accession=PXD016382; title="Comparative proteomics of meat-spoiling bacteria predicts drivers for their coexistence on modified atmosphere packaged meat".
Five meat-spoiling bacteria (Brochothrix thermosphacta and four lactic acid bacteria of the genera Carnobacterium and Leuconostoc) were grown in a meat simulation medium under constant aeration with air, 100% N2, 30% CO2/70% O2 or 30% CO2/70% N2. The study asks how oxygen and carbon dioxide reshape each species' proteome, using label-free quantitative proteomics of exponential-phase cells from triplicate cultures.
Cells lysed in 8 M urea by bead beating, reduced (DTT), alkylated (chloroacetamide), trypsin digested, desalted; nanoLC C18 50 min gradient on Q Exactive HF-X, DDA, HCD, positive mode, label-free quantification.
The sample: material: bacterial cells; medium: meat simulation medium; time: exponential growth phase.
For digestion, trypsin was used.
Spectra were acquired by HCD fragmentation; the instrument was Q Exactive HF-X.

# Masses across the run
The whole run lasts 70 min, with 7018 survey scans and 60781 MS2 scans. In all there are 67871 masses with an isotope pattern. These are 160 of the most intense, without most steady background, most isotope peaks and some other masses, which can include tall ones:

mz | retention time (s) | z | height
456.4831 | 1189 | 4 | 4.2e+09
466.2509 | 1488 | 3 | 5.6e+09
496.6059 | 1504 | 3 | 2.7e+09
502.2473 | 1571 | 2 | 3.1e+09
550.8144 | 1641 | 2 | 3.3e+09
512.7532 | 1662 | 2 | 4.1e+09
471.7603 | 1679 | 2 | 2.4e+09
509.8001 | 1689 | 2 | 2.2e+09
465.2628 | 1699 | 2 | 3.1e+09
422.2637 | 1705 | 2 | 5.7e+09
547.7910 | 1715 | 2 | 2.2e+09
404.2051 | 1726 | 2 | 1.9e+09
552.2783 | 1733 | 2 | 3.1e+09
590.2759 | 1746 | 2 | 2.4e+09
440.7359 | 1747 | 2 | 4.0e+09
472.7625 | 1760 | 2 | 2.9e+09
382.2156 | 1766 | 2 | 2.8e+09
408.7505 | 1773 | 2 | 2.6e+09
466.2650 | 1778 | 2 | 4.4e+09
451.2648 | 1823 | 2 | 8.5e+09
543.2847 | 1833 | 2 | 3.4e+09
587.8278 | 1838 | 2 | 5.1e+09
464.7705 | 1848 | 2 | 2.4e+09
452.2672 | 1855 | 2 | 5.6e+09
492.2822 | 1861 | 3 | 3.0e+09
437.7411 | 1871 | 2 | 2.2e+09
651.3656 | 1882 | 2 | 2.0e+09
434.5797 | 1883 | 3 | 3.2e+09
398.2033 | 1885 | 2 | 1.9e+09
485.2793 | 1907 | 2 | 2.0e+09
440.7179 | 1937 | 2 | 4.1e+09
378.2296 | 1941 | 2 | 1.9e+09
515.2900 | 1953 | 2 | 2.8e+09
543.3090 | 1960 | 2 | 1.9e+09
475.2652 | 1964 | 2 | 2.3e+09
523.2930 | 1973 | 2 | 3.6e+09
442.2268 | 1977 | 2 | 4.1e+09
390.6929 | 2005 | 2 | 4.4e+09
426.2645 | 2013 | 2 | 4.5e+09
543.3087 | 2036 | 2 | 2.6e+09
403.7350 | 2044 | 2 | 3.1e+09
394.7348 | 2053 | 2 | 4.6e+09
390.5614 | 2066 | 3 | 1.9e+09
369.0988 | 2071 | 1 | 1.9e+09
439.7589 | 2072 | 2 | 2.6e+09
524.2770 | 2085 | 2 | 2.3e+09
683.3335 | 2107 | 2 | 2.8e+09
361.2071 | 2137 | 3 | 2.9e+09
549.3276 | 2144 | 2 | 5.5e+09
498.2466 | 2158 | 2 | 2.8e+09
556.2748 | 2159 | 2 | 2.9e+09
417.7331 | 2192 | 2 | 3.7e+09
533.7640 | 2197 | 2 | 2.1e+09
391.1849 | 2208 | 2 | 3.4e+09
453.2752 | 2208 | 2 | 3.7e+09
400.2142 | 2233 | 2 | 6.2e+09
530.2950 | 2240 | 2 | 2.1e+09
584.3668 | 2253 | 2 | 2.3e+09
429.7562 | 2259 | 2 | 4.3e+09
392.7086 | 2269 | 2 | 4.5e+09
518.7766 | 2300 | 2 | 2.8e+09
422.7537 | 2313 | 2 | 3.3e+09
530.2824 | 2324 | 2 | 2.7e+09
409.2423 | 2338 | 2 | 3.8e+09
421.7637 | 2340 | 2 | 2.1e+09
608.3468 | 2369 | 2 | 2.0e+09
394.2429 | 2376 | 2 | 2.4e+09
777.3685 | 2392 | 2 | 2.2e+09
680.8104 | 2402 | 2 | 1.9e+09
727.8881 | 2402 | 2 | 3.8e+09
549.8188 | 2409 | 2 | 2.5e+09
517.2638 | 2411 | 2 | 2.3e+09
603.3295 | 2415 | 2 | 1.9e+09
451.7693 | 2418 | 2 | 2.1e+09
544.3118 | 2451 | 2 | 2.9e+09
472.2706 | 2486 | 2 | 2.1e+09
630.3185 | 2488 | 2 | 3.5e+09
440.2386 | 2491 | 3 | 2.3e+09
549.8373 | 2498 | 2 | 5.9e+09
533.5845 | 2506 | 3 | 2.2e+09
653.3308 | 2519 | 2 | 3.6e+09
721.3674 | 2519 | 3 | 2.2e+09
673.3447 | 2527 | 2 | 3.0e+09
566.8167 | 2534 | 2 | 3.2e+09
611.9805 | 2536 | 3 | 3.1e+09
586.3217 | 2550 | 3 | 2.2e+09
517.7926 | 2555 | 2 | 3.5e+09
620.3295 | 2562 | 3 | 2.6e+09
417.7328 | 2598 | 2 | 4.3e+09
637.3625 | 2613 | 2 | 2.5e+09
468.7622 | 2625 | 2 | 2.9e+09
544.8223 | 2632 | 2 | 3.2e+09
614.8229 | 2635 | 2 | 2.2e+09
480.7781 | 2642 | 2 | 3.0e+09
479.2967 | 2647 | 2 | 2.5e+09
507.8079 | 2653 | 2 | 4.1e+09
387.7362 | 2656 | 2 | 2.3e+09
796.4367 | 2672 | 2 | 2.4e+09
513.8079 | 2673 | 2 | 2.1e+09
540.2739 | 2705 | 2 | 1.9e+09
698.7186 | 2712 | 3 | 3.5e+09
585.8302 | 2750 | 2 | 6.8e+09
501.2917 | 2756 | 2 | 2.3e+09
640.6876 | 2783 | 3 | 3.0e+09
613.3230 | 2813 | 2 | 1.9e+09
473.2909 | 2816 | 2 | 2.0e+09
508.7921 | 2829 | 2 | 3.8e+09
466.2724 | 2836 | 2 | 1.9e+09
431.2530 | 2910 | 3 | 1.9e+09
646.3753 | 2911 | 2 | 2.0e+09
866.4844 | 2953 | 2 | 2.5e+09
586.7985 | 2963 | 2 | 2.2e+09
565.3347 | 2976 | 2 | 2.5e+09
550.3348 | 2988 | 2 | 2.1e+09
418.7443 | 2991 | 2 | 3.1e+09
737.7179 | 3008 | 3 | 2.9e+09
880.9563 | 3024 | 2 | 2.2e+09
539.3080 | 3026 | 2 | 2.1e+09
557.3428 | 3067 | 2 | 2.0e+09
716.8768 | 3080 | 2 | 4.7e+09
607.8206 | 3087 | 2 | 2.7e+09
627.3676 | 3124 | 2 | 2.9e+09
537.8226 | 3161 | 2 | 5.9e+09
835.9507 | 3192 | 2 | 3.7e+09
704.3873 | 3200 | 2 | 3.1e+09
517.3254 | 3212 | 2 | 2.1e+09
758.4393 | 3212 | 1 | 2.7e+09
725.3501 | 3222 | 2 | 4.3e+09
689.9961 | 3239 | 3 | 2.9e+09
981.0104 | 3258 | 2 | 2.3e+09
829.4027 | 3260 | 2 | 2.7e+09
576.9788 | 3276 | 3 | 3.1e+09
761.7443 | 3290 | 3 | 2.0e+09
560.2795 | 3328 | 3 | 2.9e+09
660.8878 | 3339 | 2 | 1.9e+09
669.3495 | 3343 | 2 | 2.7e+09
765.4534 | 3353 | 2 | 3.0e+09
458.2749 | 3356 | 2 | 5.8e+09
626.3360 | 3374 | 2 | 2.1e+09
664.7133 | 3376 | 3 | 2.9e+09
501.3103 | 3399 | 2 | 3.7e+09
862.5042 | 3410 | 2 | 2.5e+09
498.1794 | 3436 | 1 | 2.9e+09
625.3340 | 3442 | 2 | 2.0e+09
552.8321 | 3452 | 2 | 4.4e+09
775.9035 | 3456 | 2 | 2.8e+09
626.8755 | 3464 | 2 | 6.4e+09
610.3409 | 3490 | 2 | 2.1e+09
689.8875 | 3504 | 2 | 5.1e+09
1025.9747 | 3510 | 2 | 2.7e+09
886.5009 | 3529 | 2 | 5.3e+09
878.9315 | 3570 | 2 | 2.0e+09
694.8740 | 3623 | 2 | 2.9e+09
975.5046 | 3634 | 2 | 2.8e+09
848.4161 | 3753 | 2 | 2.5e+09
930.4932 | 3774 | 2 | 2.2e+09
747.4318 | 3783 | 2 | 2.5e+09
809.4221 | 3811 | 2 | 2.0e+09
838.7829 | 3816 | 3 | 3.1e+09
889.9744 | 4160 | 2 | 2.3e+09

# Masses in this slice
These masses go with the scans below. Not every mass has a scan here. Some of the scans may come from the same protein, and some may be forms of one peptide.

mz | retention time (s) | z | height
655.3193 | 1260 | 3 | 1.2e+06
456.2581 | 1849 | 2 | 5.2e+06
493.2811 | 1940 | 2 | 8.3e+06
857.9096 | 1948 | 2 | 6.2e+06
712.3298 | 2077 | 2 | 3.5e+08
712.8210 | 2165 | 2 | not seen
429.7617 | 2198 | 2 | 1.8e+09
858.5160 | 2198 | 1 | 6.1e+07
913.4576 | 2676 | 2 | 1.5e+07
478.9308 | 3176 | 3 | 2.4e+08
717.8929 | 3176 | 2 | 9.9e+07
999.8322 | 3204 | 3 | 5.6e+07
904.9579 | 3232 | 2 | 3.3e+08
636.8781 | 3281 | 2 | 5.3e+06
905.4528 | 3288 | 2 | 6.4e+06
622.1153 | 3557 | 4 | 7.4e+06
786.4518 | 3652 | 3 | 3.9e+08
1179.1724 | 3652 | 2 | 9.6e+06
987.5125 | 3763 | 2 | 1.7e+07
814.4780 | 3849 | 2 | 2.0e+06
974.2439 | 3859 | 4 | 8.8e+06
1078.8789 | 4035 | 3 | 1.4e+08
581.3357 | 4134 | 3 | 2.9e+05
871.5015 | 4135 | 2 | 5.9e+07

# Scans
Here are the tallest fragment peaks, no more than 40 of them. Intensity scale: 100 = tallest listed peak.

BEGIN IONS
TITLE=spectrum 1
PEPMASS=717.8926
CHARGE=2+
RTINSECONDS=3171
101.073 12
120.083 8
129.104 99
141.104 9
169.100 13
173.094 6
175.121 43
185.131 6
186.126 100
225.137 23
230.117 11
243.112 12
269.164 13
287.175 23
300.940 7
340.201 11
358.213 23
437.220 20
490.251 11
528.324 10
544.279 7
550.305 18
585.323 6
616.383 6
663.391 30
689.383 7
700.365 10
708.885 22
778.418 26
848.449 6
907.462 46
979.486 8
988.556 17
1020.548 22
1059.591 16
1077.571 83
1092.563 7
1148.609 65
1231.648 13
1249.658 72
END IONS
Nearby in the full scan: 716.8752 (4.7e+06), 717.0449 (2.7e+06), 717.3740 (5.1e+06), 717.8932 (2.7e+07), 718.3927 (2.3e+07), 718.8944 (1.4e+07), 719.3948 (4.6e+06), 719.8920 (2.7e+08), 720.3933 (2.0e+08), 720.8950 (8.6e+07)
Matched peaks: 175.121: y(1), 437.220: y(3), 550.305: y(4), 663.391: y(5), 778.418: y(6), 907.462: y(7), 1020.548: y(8), 1077.571: y(9), 1148.609: y(10), 1249.658: y(11), 689.383: y(12)(2+), 186.126: b(2), 287.175: b(3), 358.213: b(4), 528.324: b(6), 1231.648: y(11)-H2O, 169.100: b(2)-NH3, 269.164: b(3)-H2O, 340.201: b(4)-H2O, 708.885: precursor-H2O(2+), 173.094: TA internal, 230.117: TAG internal, 120.083: Imm-F
Hits: {"GKTAGLEDIIFDR": "99%"}

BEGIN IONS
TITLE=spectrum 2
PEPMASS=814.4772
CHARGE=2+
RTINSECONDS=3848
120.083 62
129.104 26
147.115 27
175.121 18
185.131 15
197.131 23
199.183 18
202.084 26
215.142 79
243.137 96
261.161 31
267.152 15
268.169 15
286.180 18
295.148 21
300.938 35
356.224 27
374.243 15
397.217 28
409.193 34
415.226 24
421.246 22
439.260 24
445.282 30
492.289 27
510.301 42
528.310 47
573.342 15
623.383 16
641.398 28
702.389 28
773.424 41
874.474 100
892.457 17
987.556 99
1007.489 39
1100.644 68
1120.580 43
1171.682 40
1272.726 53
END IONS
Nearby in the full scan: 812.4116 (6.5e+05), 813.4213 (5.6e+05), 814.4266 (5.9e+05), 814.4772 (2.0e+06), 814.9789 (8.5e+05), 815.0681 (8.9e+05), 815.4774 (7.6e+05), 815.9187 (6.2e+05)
Matched peaks: 147.115: y(1), 261.161: y(2), 374.243: y(3), 445.282: y(4), 573.342: y(5), 702.389: y(6), 773.424: y(7), 874.474: y(8), 987.556: y(9), 1100.644: y(10), 1171.682: y(11), 1272.726: y(12), 243.137: b(2), 356.224: b(3), 528.310: b(5), 641.398: b(6), 129.104: y(1)-H2O, 439.260: b(4)-H2O, 510.301: b(5)-H2O, 623.383: b(6)-H2O, 215.142: a(2), 185.131: AL internal, 268.169: ITA-H2O internal, 286.180: ITA internal, 415.226: LTAE internal
Hits: {"ELITALLTAEQALNK": "99%"}

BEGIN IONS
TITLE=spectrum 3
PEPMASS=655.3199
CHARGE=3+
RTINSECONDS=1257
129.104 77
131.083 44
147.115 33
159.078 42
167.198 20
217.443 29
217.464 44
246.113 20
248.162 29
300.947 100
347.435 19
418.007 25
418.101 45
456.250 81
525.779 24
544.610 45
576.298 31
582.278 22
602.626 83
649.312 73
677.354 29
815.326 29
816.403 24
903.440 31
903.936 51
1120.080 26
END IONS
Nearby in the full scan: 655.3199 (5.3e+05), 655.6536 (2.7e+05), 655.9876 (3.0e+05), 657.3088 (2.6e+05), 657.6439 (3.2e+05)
Matched peaks: 147.115: y(1), 248.162: y(2), 576.298: y(5), 677.354: y(6), 525.779: y(10)(2+), 816.403: y(15)(2+), 903.440: y(17)(2+), 602.626: y(17)(3+), 159.078: b(2), 246.113: b(3), 815.326: b(8), 129.104: y(1)-H2O, 131.083: a(2), 649.312: precursor-H2O(3+), 903.936: y(17)(2+) 13C
Hits: {"SASSHDTEVSGTKTEQATK": "99%"}

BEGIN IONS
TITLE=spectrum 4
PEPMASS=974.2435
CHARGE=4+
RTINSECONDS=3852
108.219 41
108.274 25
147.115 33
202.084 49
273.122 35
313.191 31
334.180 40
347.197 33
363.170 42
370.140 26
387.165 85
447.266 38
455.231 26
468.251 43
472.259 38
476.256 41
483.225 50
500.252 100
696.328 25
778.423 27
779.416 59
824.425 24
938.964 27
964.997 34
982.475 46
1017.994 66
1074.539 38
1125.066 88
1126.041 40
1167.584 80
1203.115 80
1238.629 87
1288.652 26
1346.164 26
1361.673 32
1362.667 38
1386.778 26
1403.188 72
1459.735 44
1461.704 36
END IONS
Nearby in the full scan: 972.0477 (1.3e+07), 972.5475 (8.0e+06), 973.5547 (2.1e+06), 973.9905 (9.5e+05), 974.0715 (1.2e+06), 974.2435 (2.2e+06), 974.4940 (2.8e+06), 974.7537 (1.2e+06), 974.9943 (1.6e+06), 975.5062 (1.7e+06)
Matched peaks: 147.115: y(1), 447.266: y(4), 938.964: y(18)(2+), 982.475: y(19)(2+), 1017.994: y(20)(2+), 1074.539: y(21)(2+), 1125.066: y(22)(2+), 1203.115: y(24)(2+), 1238.629: y(25)(2+), 1403.188: y(28)(2+), 1459.735: y(29)(2+), 202.084: b(2), 273.122: b(3), 387.165: b(4), 500.252: b(5), 370.140: b(4)-NH3, 483.225: b(5)-NH3, 472.259: a(5), 313.191: AQL internal, 363.170: YAQ internal, 476.256: IYAQ internal
Hits: {"SNANIYAQLIDDVAGVTLASASSHDTEVSGTKTEQATK selected as M+1": "85%", "something unlisted": "15%"}

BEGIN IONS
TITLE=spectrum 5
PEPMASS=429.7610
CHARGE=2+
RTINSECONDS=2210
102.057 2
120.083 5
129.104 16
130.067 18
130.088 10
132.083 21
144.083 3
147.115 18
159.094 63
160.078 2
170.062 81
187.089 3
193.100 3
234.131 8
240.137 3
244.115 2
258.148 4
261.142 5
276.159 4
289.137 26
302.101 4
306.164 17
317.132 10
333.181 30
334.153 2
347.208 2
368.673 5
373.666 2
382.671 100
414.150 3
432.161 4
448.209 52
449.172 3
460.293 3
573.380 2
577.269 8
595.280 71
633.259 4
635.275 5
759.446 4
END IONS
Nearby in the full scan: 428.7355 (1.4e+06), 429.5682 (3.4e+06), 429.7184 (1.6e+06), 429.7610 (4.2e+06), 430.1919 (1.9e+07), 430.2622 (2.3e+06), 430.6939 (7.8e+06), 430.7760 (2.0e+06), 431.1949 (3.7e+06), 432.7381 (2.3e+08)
Matched peaks: 347.208: y(3), 460.293: y(4), 573.380: y(5), 759.446: y(7), 129.104: a(2), 258.148: a(3), 102.057: Imm-E
Hits: {"VGELIATR": "90%"}

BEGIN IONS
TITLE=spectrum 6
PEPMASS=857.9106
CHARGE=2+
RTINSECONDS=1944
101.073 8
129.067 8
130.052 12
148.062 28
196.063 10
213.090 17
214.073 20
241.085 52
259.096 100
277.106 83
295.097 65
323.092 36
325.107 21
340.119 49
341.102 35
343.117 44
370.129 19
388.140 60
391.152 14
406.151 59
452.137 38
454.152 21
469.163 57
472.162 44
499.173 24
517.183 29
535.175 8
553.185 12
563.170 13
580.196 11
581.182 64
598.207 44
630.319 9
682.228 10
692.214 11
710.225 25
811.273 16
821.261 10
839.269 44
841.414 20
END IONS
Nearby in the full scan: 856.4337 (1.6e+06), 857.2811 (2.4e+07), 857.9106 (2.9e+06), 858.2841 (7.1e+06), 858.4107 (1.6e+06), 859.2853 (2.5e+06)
Matched peaks: 630.319: y(5), 841.414: y(7), 391.152: b(3)
Hits: {"MMQVQQQPNPEQEK": "60%", "something unlisted": "40%"}

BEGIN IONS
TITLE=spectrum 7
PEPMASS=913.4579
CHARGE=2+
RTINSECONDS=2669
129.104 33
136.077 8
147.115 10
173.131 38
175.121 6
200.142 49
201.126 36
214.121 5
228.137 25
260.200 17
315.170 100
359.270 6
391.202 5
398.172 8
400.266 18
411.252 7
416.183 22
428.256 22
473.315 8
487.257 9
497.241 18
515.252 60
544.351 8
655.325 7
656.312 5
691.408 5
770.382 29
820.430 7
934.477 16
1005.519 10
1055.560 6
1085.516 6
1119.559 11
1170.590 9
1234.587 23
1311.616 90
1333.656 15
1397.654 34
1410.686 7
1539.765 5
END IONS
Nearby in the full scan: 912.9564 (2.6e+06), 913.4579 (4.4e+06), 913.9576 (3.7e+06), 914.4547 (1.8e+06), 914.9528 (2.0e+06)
Matched peaks: 147.115: y(1), 260.200: y(2), 359.270: y(3), 473.315: y(4), 544.351: y(5), 820.430: y(7), 934.477: y(8), 1005.519: y(9), 1119.559: y(10), 1234.587: y(11), 1397.654: y(12), 201.126: b(2), 315.170: b(3), 428.256: b(4), 129.104: y(1)-H2O, 1055.560: y(10)-CH4SO, 1170.590: y(11)-CH4SO, 1333.656: y(12)-CH4SO, 173.131: a(2), 200.142: NI-CO internal, 214.121: VN internal, 228.137: NI internal, 391.202: NIY internal, 136.077: Imm-Y
Hits: {"TVNIYDNANEM(ox)ANVLK selected as M+1": "99%"}

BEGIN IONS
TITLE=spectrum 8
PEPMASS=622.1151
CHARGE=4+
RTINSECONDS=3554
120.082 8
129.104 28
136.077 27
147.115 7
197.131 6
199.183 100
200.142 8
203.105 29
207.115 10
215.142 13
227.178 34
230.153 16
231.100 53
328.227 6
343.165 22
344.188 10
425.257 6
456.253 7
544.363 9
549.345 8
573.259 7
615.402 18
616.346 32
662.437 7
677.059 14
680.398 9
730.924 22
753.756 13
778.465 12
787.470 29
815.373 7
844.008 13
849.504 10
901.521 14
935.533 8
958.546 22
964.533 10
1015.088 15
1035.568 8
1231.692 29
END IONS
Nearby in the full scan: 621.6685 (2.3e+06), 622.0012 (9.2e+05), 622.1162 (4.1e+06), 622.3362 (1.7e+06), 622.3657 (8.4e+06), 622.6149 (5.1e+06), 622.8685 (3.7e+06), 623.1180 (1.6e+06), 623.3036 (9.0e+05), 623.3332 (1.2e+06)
Matched peaks: 147.115: y(1), 544.363: y(4), 615.402: y(5), 778.465: y(6), 849.504: y(7), 425.257: y(7)(2+), 964.533: y(8), 1035.568: y(9), 1231.692: y(11), 616.346: y(11)(2+), 680.398: y(12)(2+), 730.924: y(13)(2+), 787.470: y(14)(2+), 844.008: y(15)(2+), 901.521: y(16)(2+), 958.546: y(17)(2+), 1015.088: y(18)(2+), 677.059: y(18)(3+), 753.756: y(20)(3+), 227.178: b(2), 328.227: b(3), 129.104: y(1)-H2O, 200.142: y(3)-NH3(2+), 199.183: a(2), 197.131: PV internal, 203.105: TE-CO internal, 215.142: LT internal, 230.153: TK internal, 231.100: TE internal, 343.165: LND internal, 344.188: LTE internal, 456.253: LNDI internal, 136.077: Imm-Y
Hits: {"LLTELNDIITKPVADAYAQLRK": "99%"}

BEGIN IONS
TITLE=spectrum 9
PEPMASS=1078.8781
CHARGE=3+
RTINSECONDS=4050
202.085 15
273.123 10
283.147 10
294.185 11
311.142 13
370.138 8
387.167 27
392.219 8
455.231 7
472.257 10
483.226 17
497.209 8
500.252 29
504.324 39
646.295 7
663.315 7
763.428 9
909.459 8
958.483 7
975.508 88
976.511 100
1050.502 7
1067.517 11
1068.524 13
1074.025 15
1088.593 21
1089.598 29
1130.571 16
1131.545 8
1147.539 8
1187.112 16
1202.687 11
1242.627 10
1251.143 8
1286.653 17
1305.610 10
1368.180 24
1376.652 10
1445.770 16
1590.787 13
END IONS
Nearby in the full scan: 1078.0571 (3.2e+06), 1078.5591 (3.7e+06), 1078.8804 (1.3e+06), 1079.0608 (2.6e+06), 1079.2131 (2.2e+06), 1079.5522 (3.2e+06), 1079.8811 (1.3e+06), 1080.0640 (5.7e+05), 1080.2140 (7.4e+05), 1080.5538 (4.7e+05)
Matched peaks: 392.219: y(4), 1147.539: y(11), 1305.610: y(13), 1376.652: y(14), 1590.787: y(16), 909.459: y(19)(2+), 1074.025: y(22)(2+), 1130.571: y(23)(2+), 1187.112: y(24)(2+), 1251.143: y(25)(2+), 1286.653: y(26)(2+), 1368.180: y(27)(2+), 202.085: b(2), 273.123: b(3), 387.167: b(4), 500.252: b(5), 663.315: b(6), 975.508: b(9), 1088.593: b(10), 1242.627: y(25)-NH3(2+), 370.138: b(4)-NH3, 483.226: b(5)-NH3, 646.295: b(6)-NH3, 958.483: b(9)-NH3, 472.257: a(5), 976.511: b(9) 13C
Hits: {"SNANIYAQLIDDVAGVTLASASSHDTEVSGTK": "90%"}

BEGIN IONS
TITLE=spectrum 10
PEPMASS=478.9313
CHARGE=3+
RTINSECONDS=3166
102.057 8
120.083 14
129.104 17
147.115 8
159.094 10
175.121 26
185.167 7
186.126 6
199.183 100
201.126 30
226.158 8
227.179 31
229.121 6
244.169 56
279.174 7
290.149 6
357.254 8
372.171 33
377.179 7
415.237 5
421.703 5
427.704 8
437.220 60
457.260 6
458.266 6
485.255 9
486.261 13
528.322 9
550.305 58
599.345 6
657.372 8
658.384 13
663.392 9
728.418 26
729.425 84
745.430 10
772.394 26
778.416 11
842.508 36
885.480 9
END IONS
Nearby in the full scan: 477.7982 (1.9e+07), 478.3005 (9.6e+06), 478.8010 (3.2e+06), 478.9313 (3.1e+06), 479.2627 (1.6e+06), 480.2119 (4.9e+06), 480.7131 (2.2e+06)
Same neutral mass as scan 1, at another charge and at about the same time. Shared peaks include that scan's b(2), b(6), y(1), y(3), y(4), y(5) and y(6).
Matched peaks: 175.121: y(1), 290.149: y(2), 437.220: y(3), 550.305: y(4), 663.392: y(5), 778.416: y(6), 186.126: b(2), 415.237: b(5), 528.322: b(6), 657.372: b(7), 772.394: b(8), 885.480: b(9), 102.057: Imm-E, 120.083: Imm-F
Hits: {"GKTAGLEDIIFDR": "99%"}

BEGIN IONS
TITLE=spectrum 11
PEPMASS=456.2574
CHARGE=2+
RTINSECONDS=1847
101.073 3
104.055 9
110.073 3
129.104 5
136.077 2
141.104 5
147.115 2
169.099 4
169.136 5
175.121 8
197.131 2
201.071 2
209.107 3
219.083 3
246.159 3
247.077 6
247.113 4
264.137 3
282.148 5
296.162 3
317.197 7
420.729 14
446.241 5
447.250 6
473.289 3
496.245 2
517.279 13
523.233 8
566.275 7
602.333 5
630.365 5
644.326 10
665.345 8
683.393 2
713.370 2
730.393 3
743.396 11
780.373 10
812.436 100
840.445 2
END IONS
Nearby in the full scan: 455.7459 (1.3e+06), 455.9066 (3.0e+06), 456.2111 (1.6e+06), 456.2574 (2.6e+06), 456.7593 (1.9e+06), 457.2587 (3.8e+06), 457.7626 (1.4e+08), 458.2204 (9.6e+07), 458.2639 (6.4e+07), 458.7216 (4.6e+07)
Matched peaks: 175.121: y(1), 246.159: y(2), 317.197: y(3), 446.241: y(4), 517.279: y(5), 630.365: y(6), 812.436: y(8), 282.148: b(3), 683.393: y(7)-H2O, 264.137: b(3)-H2O, 447.250: precursor-H2O(2+), 296.162: Q(-nh3)AL internal
Hits: {"VQ(-nh3)ALAEAAR": "75%", "something unlisted": "25%"}

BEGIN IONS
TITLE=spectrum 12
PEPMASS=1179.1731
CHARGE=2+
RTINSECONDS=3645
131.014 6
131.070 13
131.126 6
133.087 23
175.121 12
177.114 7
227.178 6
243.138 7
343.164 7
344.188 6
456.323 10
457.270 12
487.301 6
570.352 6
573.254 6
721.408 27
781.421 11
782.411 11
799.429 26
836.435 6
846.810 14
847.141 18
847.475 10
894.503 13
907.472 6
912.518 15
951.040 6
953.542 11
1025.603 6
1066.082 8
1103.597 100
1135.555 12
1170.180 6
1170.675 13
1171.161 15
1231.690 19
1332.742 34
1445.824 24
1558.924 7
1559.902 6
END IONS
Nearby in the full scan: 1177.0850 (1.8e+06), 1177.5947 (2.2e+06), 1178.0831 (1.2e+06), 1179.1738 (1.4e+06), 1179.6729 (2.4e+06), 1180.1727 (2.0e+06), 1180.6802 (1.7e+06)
Compared with scan 8, the neutral mass is about 128.10 Da lighter. Recurring here: scan 8's b(2). Shifted by that mass: scan 8's y(5) to 487.301 (y(4) here), y(7) to 721.408 (y(6) here), y(8) to 836.435 (y(7) here), y(9) to 907.472 (y(8) here), y(11) to 1103.597 (y(10) here).
Matched peaks: 175.121: y(1), 487.301: y(4), 721.408: y(6), 836.435: y(7), 907.472: y(8), 1103.597: y(10), 1231.690: y(11), 1332.742: y(12), 1445.824: y(13), 1558.924: y(14), 894.503: y(16)(2+), 951.040: y(17)(2+), 1066.082: y(19)(2+), 227.178: b(2), 457.270: b(4), 570.352: b(5), 799.429: b(7), 912.518: b(8), 1025.603: b(9), 781.421: b(7)-H2O, 782.411: b(7)-NH3, 243.138: EL internal, 343.164: LND internal, 344.188: LTE internal, 456.323: IITK internal
Hits: {"LLTELNDIITKPVADAYAQLR": "99%"}

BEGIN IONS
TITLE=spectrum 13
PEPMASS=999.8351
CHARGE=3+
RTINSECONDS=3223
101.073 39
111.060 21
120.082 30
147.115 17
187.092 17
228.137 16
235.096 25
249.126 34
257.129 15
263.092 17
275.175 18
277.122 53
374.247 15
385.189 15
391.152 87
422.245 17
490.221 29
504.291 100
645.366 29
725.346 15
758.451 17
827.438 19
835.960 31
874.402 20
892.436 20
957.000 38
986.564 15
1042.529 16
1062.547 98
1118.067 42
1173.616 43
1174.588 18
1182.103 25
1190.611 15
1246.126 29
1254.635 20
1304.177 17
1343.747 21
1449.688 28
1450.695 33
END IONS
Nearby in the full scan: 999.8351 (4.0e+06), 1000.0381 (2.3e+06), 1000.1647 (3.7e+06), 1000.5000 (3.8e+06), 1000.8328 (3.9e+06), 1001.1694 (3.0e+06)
Matched peaks: 147.115: y(1), 275.175: y(2), 374.247: y(3), 645.366: y(6), 758.451: y(7), 986.564: y(9), 957.000: y(16)(2+), 1062.547: y(18)(2+), 1190.611: y(20)(2+), 1254.635: y(21)(2+), 1304.177: y(22)(2+), 263.092: b(2), 391.152: b(3), 490.221: b(4), 874.402: b(7), 1118.067: y(19)-NH3(2+), 1182.103: y(20)-NH3(2+), 1246.126: y(21)-NH3(2+), 235.096: a(2), 228.137: QV internal, 257.129: QQ internal, 385.189: QQQ internal, 101.073: Imm-Q
Hits: {"MMQVQQQPNPEQEKEWDIIAAEVQK": "99%"}

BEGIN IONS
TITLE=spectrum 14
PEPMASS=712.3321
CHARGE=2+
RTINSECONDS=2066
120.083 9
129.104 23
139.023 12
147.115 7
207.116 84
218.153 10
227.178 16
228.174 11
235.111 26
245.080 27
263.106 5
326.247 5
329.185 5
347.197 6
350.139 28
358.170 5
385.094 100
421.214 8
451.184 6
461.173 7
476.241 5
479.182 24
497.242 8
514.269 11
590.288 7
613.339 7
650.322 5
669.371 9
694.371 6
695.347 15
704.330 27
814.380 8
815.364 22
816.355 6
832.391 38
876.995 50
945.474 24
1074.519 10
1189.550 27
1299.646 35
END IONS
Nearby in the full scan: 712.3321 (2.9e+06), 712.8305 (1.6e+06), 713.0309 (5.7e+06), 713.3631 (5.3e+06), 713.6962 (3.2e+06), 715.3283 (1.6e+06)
Matched peaks: 147.115: y(1), 218.153: y(2), 347.197: y(3), 476.241: y(4), 590.288: y(5), 704.330: y(6), 832.391: y(7), 945.474: y(8), 1074.519: y(9), 1189.550: y(10), 235.111: b(2), 350.139: b(3), 479.182: b(4), 129.104: y(1)-H2O, 329.185: y(3)-H2O, 814.380: y(7)-H2O, 815.364: y(7)-NH3, 461.173: b(4)-H2O, 816.355: b(7)-H2O, 207.116: a(2), 245.080: DE internal, 263.106: FD internal, 120.083: Imm-F
Hits: {"SFDEIQNNEEAK": "99%"}

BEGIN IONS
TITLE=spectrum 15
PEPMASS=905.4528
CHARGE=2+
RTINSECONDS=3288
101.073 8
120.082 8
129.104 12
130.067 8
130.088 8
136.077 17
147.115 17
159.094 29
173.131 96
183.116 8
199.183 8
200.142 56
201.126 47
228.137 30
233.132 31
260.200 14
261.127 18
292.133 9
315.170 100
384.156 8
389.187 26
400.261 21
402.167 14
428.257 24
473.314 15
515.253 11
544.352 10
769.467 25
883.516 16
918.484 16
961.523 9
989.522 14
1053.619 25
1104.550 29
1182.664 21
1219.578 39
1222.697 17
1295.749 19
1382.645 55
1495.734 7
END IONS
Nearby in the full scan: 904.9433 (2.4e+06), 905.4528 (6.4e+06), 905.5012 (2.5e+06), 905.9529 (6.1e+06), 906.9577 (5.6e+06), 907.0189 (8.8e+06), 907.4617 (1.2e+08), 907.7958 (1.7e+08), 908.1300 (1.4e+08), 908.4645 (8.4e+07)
Matched peaks: 147.115: y(1), 260.200: y(2), 473.314: y(4), 544.352: y(5), 918.484: y(8), 989.522: y(9), 1104.550: y(10), 1219.578: y(11), 1382.645: y(12), 1495.734: y(13), 201.126: b(2), 315.170: b(3), 428.257: b(4), 129.104: y(1)-H2O, 130.088: y(1)-NH3, 183.116: b(2)-H2O, 173.131: a(2), 400.261: a(4), 200.142: NI-CO internal, 228.137: NI internal, 136.077: Imm-Y
Hits: {"TVNIYDN(deam)ANEMANVLK": "99%"}

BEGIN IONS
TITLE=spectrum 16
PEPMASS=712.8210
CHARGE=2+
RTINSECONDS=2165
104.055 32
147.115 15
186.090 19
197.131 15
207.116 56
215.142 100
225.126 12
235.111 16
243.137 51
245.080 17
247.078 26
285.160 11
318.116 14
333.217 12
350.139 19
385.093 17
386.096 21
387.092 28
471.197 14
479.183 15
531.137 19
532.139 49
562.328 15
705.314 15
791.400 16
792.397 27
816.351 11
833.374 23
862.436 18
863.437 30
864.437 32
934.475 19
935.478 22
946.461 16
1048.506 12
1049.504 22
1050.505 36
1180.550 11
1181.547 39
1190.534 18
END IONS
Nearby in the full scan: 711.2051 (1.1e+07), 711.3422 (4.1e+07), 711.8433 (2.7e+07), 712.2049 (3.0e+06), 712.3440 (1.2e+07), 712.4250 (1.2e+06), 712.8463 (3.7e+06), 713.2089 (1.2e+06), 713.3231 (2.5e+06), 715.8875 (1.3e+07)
Relative to scan 14, this peptide measures about 0.98 Da heavier. The peaks in common include scan 14's b(2), b(3), b(4) and y(1). Moved by the same mass: that scan's y(6) to 705.314, y(7) to 833.374, y(8) to 946.461, y(10) to 1190.534.
Matched peaks: 147.115: y(1), 705.314: y(6), 833.374: y(7), 946.461: y(8), 1190.534: y(10), 235.111: b(2), 350.139: b(3), 479.183: b(4), 816.351: y(7)-NH3, 207.116: a(2)
Hits: {"SFDEIQN(deam)NEEAK": "95%"}

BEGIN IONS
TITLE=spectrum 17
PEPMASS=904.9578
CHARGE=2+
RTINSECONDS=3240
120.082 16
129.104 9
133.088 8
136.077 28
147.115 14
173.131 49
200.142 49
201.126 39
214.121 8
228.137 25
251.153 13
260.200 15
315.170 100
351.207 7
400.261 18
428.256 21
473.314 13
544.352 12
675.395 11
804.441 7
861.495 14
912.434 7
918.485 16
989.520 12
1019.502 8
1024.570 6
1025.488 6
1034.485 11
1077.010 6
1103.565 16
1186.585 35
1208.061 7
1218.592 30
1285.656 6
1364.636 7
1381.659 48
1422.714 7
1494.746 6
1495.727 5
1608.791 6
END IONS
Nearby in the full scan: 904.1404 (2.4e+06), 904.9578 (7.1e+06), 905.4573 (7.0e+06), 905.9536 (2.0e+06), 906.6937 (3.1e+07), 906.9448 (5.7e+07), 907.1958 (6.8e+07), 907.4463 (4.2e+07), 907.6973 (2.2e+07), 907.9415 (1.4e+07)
Relative to scan 15, the neutral mass is about 0.99 Da lighter. The peaks in common include scan 15's b(3), b(4), y(1), y(2), y(4), y(5), y(8) and y(9). Moved by the same mass: scan 15's y(10) to 1103.565, y(11) to 1218.592, y(12) to 1381.659, y(13) to 1494.746.
Matched peaks: 147.115: y(1), 260.200: y(2), 473.314: y(4), 544.352: y(5), 675.395: y(6), 804.441: y(7), 918.485: y(8), 989.520: y(9), 1103.565: y(10), 1218.592: y(11), 1381.659: y(12), 1494.746: y(13), 1608.791: y(14), 201.126: b(2), 315.170: b(3), 428.256: b(4), 129.104: y(1)-H2O, 1364.636: y(12)-NH3, 173.131: a(2), 400.261: a(4), 200.142: NI-CO internal, 214.121: VN internal, 228.137: NI internal, 136.077: Imm-Y
Hits: {"TVNIYDNANEMANVLK": "99%"}

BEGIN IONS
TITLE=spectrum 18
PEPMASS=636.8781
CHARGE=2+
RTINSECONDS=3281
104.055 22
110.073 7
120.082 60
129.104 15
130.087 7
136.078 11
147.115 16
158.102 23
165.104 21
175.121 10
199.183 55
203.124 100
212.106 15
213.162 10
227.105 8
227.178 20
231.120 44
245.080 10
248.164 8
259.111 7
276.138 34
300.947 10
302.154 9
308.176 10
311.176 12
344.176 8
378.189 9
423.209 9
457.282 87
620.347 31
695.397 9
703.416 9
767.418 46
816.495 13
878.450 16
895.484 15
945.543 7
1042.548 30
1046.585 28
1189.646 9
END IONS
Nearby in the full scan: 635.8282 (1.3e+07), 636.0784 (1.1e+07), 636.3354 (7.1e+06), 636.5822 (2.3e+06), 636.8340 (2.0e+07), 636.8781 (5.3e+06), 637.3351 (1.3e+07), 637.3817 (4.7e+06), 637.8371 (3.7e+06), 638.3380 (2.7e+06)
Matched peaks: 147.115: y(1), 248.164: y(2), 816.495: y(7), 945.543: y(8), 1046.585: y(9), 227.178: b(2), 129.104: y(1)-H2O, 130.087: y(1)-NH3, 895.484: b(8)-NH3, 199.183: a(2)
Hits: {"LLTELNDIITK": "99%"}

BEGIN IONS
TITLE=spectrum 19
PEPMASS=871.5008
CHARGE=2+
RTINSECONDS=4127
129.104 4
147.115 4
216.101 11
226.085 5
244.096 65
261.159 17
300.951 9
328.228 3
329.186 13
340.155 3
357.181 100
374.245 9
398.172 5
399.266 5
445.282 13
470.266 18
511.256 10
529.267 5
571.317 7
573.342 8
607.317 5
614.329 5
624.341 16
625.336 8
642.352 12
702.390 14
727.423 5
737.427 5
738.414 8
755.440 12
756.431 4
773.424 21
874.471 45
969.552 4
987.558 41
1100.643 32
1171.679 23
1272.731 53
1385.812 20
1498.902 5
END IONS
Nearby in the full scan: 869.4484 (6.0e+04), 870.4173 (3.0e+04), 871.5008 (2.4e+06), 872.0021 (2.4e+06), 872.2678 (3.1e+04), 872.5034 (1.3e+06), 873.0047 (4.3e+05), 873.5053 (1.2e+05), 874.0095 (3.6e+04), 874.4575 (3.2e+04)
Compared with scan 2, the neutral mass is about 114.05 Da heavier. Shared peaks include scan 2's y(5), y(6), y(7), y(8), y(9), y(10), y(11) and y(12). Moved by the same mass: scan 2's b(2) to 357.181 (b(3) here), b(3) to 470.266 (b(4) here), b(5) to 642.352 (b(6) here), b(6) to 755.440 (b(7) here).
Matched peaks: 147.115: y(1), 261.159: y(2), 374.245: y(3), 445.282: y(4), 573.342: y(5), 702.390: y(6), 773.424: y(7), 874.471: y(8), 987.558: y(9), 1100.643: y(10), 1171.679: y(11), 1272.731: y(12), 1385.812: y(13), 1498.902: y(14), 244.096: b(2), 357.181: b(3), 470.266: b(4), 571.317: b(5), 642.352: b(6), 755.440: b(7), 129.104: y(1)-H2O, 969.552: y(9)-H2O, 226.085: b(2)-H2O, 340.155: b(3)-NH3, 624.341: b(6)-H2O, 737.427: b(7)-H2O, 738.414: b(7)-NH3, 216.101: a(2), 329.186: a(3), 328.228: LIT internal, 399.266: LITA internal
Hits: {"NELITALLTAEQALNK": "99%"}

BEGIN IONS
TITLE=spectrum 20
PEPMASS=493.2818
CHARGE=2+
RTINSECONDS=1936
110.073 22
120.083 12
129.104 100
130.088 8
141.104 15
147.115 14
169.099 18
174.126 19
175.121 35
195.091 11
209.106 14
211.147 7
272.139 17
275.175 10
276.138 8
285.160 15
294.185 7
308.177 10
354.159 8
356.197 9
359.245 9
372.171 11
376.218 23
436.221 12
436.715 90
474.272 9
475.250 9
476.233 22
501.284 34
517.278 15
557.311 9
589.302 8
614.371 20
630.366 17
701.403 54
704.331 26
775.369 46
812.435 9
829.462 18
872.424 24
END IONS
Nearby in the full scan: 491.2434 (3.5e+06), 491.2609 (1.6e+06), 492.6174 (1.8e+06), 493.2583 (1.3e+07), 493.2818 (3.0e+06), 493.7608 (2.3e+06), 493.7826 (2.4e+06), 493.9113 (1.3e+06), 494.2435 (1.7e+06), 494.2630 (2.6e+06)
Matched peaks: 175.121: y(1), 517.278: y(5), 630.366: y(6), 701.403: y(7), 829.462: y(8), 285.160: b(2), 356.197: b(3), 812.435: y(8)-NH3, 129.104: a(1)
Hits: {"(cam)-VQALAEAAR": "85%", "something unlisted": "15%"}

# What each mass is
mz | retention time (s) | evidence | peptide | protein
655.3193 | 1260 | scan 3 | SASSHDTEVSGTKTEQATK | rplR
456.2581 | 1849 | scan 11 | VQ(-nh3)ALAEAAR (uncertain) | rplR, if the peptide is right
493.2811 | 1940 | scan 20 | (cam)-VQALAEAAR | rplR
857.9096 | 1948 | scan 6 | MMQVQQQPNPEQEK (uncertain) | UPF0342 protein KIJ07_06480 (A0ABS7V3S1), if the peptide is right
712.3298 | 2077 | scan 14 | SFDEIQNNEEAK | UPF0342 protein KIJ07_06480 (A0ABS7V3S1)
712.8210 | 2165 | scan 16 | SFDEIQN(deam)NEEAK | UPF0342 protein KIJ07_06480 (A0ABS7V3S1)
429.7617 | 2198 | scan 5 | VGELIATR | rplR
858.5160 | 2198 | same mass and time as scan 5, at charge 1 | VGELIATR | rplR
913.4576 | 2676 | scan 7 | TVNIYDNANEM(ox)ANVLK selected as M+1 | UPF0342 protein KIJ07_06480 (A0ABS7V3S1)
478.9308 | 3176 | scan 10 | GKTAGLEDIIFDR | rplR
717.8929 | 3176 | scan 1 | GKTAGLEDIIFDR | rplR
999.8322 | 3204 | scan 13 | MMQVQQQPNPEQEKEWDIIAAEVQK | UPF0342 protein KIJ07_06480 (A0ABS7V3S1)
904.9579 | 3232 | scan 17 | TVNIYDNANEMANVLK | UPF0342 protein KIJ07_06480 (A0ABS7V3S1)
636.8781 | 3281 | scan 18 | LLTELNDIITK | UPF0342 protein KIJ07_06480 (A0ABS7V3S1)
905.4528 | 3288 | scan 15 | TVNIYDN(deam)ANEMANVLK | UPF0342 protein KIJ07_06480 (A0ABS7V3S1)
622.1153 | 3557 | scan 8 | LLTELNDIITKPVADAYAQLRK | UPF0342 protein KIJ07_06480 (A0ABS7V3S1)
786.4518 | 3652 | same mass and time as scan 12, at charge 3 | LLTELNDIITKPVADAYAQLR | UPF0342 protein KIJ07_06480 (A0ABS7V3S1)
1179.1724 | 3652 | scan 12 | LLTELNDIITKPVADAYAQLR | UPF0342 protein KIJ07_06480 (A0ABS7V3S1)
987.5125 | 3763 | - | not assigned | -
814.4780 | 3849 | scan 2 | ELITALLTAEQALNK | UPF0342 protein KIJ07_06480 (A0ABS7V3S1)
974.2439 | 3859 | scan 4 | SNANIYAQLIDDVAGVTLASASSHDTEVSGTKTEQATK selected as M+1 | rplR
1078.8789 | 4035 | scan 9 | SNANIYAQLIDDVAGVTLASASSHDTEVSGTK | rplR
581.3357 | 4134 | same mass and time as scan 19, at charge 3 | NELITALLTAEQALNK | UPF0342 protein KIJ07_06480 (A0ABS7V3S1)
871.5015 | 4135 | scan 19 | NELITALLTAEQALNK | UPF0342 protein KIJ07_06480 (A0ABS7V3S1)

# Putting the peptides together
- Scans 1, 3, 4, 5, 9, 10 and 20: 6 peptides of Large ribosomal subunit protein uL18 (rplR, A0AB35FZT6). These scans cover residues 36-94 and 103-111 of its 117 residues. Scan 11 may belong here too.
- Scans 2, 7, 8, 12, 13, 14, 15, 16, 17, 18 and 19: 8 peptides of UPF0342 protein KIJ07_06480 (KIJ07_06480, A0ABS7V3S1). These scans cover residues 2-17, 28-39 and 55-117 of its 117 residues. Scan 6 may belong here too.